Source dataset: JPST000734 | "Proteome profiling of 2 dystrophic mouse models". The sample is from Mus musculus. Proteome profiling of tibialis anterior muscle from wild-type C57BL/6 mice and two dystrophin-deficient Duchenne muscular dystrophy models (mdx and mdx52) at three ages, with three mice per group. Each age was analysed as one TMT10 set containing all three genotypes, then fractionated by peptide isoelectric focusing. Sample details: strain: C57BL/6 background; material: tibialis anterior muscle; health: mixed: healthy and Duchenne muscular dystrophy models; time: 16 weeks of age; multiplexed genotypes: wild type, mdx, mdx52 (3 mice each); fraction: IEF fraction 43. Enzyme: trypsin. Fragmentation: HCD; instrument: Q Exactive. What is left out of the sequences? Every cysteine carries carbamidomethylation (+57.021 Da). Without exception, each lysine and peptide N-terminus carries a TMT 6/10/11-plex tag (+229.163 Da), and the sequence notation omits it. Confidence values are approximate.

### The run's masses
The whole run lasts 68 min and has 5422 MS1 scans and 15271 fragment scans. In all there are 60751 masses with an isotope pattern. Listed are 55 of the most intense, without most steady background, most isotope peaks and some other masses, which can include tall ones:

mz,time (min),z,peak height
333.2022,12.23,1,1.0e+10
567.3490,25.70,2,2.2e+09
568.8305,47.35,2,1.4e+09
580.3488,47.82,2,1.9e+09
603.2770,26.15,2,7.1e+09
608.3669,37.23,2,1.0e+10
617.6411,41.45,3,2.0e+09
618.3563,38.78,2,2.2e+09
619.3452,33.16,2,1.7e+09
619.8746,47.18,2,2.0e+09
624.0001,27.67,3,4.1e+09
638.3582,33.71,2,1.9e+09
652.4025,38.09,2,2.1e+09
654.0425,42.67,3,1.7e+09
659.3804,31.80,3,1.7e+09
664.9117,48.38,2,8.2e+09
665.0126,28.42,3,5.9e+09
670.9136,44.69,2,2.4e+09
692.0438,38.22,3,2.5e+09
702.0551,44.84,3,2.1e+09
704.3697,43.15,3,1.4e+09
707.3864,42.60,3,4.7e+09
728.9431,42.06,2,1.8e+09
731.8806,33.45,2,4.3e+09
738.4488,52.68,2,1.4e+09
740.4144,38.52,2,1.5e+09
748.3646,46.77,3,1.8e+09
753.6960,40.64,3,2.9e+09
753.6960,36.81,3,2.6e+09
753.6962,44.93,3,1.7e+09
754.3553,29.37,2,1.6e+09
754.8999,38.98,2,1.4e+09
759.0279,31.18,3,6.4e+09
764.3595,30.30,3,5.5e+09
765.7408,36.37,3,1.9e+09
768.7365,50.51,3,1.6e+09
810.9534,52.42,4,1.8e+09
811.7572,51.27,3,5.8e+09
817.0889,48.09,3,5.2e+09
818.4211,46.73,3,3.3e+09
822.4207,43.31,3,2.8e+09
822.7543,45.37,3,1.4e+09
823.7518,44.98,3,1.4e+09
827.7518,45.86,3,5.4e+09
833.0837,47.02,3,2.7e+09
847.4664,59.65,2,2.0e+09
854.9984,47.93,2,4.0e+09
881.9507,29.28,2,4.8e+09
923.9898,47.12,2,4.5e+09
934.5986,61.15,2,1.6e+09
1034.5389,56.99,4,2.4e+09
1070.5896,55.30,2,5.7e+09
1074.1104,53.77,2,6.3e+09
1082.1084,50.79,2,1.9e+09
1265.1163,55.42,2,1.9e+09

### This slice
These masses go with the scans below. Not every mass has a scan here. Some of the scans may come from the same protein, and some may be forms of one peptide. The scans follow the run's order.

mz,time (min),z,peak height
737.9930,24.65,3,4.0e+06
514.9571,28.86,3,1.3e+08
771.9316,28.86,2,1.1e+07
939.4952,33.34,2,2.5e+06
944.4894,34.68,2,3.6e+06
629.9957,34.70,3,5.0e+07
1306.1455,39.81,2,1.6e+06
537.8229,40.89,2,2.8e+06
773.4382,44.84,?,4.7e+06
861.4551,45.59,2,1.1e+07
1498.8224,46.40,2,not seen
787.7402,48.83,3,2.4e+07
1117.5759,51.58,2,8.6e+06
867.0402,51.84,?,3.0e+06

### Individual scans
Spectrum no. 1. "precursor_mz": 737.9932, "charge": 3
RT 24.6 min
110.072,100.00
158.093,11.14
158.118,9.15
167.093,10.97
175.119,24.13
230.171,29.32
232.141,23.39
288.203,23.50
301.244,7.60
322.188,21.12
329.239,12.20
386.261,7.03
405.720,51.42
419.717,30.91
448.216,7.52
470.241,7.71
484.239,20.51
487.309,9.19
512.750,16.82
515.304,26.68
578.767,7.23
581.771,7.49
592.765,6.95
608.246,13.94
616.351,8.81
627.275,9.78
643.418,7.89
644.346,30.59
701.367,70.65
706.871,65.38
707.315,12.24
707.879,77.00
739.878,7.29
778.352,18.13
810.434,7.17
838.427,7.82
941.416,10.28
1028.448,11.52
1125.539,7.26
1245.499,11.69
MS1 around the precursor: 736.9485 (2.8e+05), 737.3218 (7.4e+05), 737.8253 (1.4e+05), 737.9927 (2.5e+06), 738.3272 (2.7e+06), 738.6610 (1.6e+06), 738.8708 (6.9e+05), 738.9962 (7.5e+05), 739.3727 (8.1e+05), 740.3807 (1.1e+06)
Top candidate: VGEEGHEGCSYAVCSEGR (confident)
Ions assigned: 110.072 = Imm-H, 158.093 = y1-NH3, 175.119 = y1, 230.171 = intact tag, 232.141 = y2, 301.244 = a1, 329.239 = b1, 386.261 = b2, 419.717 = b6++, 448.216 = y4, 484.239 = b7++, 487.309 = a3, 512.750 = b8++, 515.304 = b3, 592.765 = b9++, 608.246 = y5, 616.351 = a4, 627.275 = b10-H2O++, 644.346 = b4, 701.367 = b5, 707.315 = y6, 778.352 = y7, 810.434 = a6, 838.427 = b6, 941.416 = y8, 1028.448 = y9, 1245.499 = y11

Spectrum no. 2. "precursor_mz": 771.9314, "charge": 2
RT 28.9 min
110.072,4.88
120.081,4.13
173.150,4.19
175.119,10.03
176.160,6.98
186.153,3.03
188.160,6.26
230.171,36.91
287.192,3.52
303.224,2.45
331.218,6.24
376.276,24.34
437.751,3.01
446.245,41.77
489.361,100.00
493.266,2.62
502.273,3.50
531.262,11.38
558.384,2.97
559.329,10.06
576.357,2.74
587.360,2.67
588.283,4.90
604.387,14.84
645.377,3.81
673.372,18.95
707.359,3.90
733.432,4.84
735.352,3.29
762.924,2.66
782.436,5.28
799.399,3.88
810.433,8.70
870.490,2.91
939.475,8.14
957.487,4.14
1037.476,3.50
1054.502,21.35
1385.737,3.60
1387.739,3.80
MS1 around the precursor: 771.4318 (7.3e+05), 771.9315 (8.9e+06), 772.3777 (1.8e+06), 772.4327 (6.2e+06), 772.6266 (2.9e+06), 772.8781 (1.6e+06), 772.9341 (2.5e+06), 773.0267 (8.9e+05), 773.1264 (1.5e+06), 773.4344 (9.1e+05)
Top candidate: TDLNHEN[Deamidated]LK (confident)
Ions assigned: 110.072 = Imm-H, 230.171 = intact tag, 303.224 = a1, 331.218 = b1, 376.276 = y1, 446.245 = b2, 489.361 = y2, 559.329 = b3, 587.360 = y3-NH3, 604.387 = y3, 645.377 = a4, 673.372 = b4, 733.432 = y4, 762.924 = precursor-H2O++, 782.436 = a5, 810.433 = b5, 870.490 = y5, 939.475 = b6, 1037.476 = b7-NH3, 1054.502 = b7

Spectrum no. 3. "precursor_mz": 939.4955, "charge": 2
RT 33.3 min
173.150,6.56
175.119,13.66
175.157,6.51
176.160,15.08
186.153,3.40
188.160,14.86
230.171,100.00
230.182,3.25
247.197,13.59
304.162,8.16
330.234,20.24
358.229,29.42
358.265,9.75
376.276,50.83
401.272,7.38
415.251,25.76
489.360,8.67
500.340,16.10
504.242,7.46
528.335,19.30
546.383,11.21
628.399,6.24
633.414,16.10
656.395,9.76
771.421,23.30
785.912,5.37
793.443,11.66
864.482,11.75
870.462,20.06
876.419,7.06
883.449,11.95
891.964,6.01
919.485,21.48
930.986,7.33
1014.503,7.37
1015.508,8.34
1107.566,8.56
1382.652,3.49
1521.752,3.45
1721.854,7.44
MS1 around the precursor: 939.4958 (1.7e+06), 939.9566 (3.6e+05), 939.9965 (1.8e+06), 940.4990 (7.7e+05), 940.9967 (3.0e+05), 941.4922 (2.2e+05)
Top candidate: QGLQDNEACSGLK (confident)
Ions assigned: 230.171 = intact tag, 330.234 = a1, 358.229 = b1, 358.265 = y1-H2O, 376.276 = y1, 415.251 = b2, 489.360 = y2, 500.340 = a3, 528.335 = b3, 546.383 = y3, 628.399 = a4, 633.414 = y4, 656.395 = b4, 771.421 = b5, 793.443 = y5, 864.482 = y6, 930.986 = precursor-NH3++, 1014.503 = b7, 1015.508 = b7 13C, 1107.566 = y8

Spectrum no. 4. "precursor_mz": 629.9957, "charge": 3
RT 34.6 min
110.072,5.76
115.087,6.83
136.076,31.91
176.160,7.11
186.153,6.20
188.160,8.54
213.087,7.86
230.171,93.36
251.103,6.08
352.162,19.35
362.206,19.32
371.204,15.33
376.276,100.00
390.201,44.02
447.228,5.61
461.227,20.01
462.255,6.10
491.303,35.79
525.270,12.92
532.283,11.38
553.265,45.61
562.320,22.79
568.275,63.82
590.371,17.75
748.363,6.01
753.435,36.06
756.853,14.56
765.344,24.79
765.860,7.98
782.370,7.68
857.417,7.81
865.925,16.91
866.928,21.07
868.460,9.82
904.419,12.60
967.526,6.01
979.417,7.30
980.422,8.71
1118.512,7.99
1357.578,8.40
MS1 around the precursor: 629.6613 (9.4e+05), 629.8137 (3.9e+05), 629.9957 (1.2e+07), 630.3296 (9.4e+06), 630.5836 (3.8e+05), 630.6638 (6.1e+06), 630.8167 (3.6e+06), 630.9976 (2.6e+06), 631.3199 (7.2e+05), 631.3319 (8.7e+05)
Top candidate: CYPDRVDYVDK (confident)
Ions assigned: 136.076 = Imm-Y, 213.087 = int. PD, 230.171 = intact tag, 362.206 = a1, 371.204 = int. DRV, 376.276 = y1, 390.201 = b1, 461.227 = b5++, 491.303 = y2, 525.270 = a2, 553.265 = b2, 562.320 = y7++, 568.275 = b7++, 590.371 = y3, 753.435 = y4, 756.853 = b10++, 765.344 = b4, 868.460 = y5, 904.419 = b5-NH3, 967.526 = y6, 1118.512 = b7-NH3

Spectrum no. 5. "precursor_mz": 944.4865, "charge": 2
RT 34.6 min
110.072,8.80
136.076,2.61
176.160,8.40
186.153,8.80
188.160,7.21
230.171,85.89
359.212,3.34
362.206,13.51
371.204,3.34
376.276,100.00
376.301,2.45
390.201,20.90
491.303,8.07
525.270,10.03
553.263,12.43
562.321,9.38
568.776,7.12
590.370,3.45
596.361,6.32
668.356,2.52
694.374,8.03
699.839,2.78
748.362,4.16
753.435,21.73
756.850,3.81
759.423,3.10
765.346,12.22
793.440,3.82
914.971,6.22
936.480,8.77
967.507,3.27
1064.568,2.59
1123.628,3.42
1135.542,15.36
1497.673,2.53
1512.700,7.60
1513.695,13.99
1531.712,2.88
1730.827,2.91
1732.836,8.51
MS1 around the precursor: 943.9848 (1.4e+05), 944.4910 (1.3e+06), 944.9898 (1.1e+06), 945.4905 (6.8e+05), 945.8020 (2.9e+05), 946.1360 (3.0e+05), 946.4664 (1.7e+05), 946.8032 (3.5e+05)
The same neutral mass as scan 4, in a different charge state and at about the same time. Recurring here: scan 4's b2, b4, b10++, y1, y2, y3, y4 and y7++.
Top candidate: CYPDRVDYVDK (confident)
Ions assigned: 136.076 = Imm-Y, 230.171 = intact tag, 362.206 = a1, 371.204 = int. DRV, 376.276 = y1, 390.201 = b1, 491.303 = y2, 525.270 = a2, 553.263 = b2, 562.321 = y7++, 590.370 = y3, 668.356 = y9++, 753.435 = y4, 756.850 = b10++, 765.346 = b4, 1123.628 = y7, 1135.542 = b7, 1512.700 = b10

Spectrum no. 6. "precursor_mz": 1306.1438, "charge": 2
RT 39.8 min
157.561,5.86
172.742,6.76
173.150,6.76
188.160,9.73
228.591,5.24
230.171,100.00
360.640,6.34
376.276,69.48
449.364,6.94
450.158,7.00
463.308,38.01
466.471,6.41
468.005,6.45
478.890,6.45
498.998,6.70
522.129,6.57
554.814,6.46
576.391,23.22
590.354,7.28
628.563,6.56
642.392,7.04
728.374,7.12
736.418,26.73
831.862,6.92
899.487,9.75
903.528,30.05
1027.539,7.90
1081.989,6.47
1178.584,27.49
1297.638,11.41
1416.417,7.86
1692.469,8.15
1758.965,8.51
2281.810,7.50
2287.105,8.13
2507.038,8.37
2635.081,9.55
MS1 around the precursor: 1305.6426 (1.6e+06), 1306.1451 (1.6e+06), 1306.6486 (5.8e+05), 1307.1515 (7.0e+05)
Top candidate: SKNDCDEEFQYCLSK via the M+1 peak (confident)
Ions assigned: 230.171 = intact tag, 376.276 = y1, 463.308 = y2, 576.391 = y3, 736.418 = y4, 899.487 = y5, 903.528 = b4, 1027.539 = y6, 1178.584 = b6

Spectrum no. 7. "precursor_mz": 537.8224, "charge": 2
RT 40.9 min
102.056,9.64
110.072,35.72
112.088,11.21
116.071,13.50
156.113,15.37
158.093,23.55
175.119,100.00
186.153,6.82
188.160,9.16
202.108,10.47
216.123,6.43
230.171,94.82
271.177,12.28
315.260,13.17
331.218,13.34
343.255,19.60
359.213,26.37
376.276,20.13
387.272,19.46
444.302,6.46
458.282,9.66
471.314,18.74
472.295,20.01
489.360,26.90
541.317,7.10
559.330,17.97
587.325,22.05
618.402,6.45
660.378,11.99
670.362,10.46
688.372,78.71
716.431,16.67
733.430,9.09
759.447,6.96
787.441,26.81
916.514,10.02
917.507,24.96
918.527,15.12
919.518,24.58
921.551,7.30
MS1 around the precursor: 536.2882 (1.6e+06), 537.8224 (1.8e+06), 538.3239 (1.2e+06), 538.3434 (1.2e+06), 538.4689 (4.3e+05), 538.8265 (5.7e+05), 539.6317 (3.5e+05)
Top candidate: ELSEVLR (possible); ELSEVIR (possible)
The I/L forms fit the peaks equally well.
Ions assigned (top candidate): 102.056 = Imm-E, 112.088 = Imm-R-NH3, 158.093 = y1-NH3, 175.119 = y1, 230.171 = intact tag, 271.177 = y2-NH3, 331.218 = a1, 359.213 = b1, 387.272 = y3, 444.302 = a2, 472.295 = b2, 541.317 = b3-H2O, 559.330 = b3, 660.378 = a4, 670.362 = b4-H2O, 688.372 = b4, 716.431 = y6, 759.447 = a5, 787.441 = b5

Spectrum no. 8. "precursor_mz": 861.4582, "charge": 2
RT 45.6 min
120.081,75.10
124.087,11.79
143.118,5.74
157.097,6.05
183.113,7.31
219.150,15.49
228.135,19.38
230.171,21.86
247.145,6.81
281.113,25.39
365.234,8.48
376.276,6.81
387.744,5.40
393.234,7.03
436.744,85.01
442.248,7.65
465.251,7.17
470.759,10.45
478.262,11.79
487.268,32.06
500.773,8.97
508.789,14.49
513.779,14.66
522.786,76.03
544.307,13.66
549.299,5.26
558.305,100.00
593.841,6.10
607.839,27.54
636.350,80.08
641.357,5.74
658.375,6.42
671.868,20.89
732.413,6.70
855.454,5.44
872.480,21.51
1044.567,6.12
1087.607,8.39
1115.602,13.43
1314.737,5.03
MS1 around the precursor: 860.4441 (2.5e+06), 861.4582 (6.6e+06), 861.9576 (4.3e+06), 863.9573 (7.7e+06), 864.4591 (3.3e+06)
Top candidate: RGTGGVDTAAVGAVFD (confident)
Ions assigned: 120.081 = Imm-F, 157.097 = int. GV, 219.150 = int. VF-CO, 228.135 = int. AVG, 230.171 = intact tag, 247.145 = int. VF, 281.113 = y2, 478.262 = b8-H2O++, 487.268 = b8++, 513.779 = b9-H2O++, 522.786 = b9++, 549.299 = b10-H2O++, 558.305 = b10++, 607.839 = b11++, 636.350 = b12++, 641.357 = b5-NH3, 671.868 = b13++, 855.454 = b7-NH3, 872.480 = b7, 1044.567 = b9, 1087.607 = a10, 1115.602 = b10

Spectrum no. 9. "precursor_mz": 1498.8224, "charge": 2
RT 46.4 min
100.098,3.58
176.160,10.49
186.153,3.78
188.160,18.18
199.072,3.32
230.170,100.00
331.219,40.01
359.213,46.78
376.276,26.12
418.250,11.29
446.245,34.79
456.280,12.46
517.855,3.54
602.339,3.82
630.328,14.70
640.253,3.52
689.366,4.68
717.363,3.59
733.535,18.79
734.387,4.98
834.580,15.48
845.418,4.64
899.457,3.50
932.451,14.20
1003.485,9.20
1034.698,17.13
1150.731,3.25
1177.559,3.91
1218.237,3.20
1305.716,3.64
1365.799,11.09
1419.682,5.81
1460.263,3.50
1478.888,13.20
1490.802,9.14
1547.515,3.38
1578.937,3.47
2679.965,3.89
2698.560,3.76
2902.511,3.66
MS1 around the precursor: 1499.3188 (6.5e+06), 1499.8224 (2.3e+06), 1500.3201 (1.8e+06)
Top candidate: ESPSSQSASSLEVLSEDTVTKK (confident)
Ions assigned: 230.170 = intact tag, 331.219 = a1, 359.213 = b1, 376.276 = y1, 418.250 = a2, 446.245 = b2, 602.339 = a4, 630.328 = b4, 689.366 = a5, 717.363 = b5, 733.535 = y2, 834.580 = y3, 845.418 = b6, 932.451 = b7, 1003.485 = b8, 1034.698 = y5, 1177.559 = b10, 1365.799 = y8, 1419.682 = b12, 1478.888 = y9

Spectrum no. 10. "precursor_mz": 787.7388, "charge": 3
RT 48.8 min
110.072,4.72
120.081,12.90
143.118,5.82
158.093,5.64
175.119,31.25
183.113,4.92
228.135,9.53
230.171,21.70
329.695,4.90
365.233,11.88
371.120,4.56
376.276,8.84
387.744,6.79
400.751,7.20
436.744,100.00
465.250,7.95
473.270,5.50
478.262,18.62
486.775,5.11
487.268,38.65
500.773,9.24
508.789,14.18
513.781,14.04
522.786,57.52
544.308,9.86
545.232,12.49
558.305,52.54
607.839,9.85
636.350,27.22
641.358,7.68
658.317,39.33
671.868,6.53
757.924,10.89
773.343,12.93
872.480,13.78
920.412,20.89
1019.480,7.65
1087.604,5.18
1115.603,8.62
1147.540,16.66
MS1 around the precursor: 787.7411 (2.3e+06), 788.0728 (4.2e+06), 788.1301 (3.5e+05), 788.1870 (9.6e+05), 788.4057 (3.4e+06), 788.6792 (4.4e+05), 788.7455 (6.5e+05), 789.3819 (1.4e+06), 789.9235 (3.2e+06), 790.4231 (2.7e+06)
Against scan 8, the neutral mass is about 639.29 Da heavier. Shared peaks include that scan's b7, b8++, b9++, b10, b10++, b11++, b12++ and b13++. Shifted by that mass: that scan's y2 to 920.412 (y8 here).
Top candidate: RGTGGVDTAAVGAVFDISN[Ammonia-loss]ADR (likely)
Ions assigned: 120.081 = Imm-F, 158.093 = y1-NH3, 175.119 = y1, 228.135 = int. AVG, 230.171 = intact tag, 329.695 = b5++, 371.120 = int. SN[Ammonia-loss]AD, 436.744 = b7++, 478.262 = b8-H2O++, 487.268 = b8++, 513.781 = b9-H2O++, 522.786 = b9++, 545.232 = y5, 558.305 = b10++, 607.839 = b11++, 636.350 = b12++, 641.358 = b5-NH3, 658.317 = y6, 671.868 = b13++, 773.343 = y7, 872.480 = b7, 920.412 = y8, 1019.480 = y9, 1087.604 = a10, 1115.603 = b10, 1147.540 = y11

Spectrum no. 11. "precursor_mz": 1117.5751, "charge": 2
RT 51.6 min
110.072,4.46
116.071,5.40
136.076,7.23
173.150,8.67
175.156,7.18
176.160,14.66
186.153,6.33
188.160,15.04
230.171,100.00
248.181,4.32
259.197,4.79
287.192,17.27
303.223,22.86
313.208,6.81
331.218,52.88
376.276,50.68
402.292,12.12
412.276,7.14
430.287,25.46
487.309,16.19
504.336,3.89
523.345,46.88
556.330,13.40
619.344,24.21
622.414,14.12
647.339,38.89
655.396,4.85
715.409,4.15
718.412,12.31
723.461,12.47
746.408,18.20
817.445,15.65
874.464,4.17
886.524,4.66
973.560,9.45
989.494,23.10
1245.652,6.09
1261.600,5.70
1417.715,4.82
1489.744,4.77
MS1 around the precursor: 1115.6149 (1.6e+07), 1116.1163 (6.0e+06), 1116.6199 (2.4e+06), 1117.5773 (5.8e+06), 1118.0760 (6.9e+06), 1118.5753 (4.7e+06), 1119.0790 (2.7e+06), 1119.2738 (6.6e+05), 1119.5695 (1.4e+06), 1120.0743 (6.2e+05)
Top candidate: TVGCVAGDE[Methyl]ESYTVFK (possible); TVGCVAGDEE[Methyl]SYTVFK (possible)
The doubt is over which residue is modified.
Ions assigned (top candidate): 136.076 = Imm-Y, 230.171 = intact tag, 303.223 = a1, 331.218 = b1, 376.276 = y1, 402.292 = a2, 412.276 = b2-H2O, 430.287 = b2, 487.309 = b3, 523.345 = y2, 619.344 = a4, 622.414 = y3, 647.339 = b4, 718.412 = a5, 723.461 = y4, 746.408 = b5, 817.445 = b6, 874.464 = b7, 886.524 = y5, 973.560 = y6, 989.494 = b8, 1245.652 = y8, 1261.600 = b10, 1417.715 = y10

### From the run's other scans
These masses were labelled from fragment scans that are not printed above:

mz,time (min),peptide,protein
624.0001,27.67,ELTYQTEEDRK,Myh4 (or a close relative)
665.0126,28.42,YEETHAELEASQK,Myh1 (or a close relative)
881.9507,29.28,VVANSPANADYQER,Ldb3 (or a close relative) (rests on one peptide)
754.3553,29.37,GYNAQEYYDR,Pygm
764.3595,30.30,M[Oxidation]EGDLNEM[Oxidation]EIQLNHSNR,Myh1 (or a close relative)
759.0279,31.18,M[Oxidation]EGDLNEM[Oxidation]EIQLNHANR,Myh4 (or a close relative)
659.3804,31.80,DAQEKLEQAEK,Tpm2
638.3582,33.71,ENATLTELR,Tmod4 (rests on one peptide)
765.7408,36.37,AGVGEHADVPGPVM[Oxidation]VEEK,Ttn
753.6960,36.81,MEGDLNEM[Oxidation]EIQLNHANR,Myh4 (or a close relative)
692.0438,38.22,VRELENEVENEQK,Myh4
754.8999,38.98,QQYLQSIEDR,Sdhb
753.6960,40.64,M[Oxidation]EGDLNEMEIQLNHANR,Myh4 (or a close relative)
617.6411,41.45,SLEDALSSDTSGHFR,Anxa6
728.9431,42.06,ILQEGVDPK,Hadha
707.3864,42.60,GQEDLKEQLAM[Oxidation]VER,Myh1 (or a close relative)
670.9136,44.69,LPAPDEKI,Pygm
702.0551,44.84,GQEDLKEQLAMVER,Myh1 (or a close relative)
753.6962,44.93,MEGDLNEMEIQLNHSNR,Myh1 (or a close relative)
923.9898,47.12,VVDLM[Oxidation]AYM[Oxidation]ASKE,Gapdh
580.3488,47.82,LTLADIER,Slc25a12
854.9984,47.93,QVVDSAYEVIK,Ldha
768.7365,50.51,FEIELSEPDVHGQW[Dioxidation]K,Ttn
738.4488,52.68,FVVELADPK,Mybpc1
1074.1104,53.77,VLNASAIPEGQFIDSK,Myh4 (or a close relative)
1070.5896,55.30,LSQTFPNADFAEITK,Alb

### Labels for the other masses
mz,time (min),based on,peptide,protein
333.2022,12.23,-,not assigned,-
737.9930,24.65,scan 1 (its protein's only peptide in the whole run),VGEEGHEGCSYAVCSEGR,Tns2 (rests on one peptide)
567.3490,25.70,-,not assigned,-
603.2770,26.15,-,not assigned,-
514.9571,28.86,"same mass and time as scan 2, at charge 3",TDLNHEN[Deamidated]LK,Ckm
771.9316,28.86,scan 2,TDLNHEN[Deamidated]LK,Ckm
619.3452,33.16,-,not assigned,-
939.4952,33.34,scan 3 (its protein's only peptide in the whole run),QGLQDNEACSGLK,Myo18b (rests on one peptide)
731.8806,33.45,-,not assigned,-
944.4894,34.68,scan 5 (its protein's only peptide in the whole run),CYPDRVDYVDK,Vps35 (rests on one peptide)
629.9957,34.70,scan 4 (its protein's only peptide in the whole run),CYPDRVDYVDK,Vps35 (rests on one peptide)
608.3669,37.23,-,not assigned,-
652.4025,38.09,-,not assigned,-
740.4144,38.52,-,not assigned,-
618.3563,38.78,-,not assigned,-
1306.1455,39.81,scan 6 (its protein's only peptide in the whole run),SKNDCDEEFQYCLSK via the M+1 peak,Pla2g12a (rests on one peptide)
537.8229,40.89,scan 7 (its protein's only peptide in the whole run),ELSEVLR (I or L uncertain),Bcl9l (or a close relative) (rests on one peptide)
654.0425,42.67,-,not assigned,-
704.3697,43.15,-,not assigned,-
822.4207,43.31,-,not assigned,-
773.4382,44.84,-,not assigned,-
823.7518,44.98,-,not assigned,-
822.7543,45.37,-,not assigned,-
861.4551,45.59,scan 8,RGTGGVDTAAVGAVFD,Ckm
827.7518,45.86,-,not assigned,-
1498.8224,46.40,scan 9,ESPSSQSASSLEVLSEDTVTKK,Naca
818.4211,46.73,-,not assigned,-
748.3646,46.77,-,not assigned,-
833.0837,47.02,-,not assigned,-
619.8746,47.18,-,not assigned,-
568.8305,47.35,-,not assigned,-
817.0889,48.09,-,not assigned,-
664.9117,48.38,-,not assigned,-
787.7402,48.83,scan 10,RGTGGVDTAAVGAVFDISN[Ammonia-loss]ADR (uncertain),"Ckm, if the peptide is right"
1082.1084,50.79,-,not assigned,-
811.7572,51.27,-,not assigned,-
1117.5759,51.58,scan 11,TVGCVAGDE[Methyl]ESYTVFK (site uncertain),Ckm
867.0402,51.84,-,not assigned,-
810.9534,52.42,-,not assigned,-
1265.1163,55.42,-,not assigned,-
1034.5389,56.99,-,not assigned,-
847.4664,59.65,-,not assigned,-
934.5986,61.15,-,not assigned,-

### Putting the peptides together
- Scans 2, 8 and 11: 3 peptides of Creatine kinase M-type (Ckm, P07310). These scans cover residues 71-86, 108-116 and 320-335 of its 381 residues. Scan 10 may belong here too.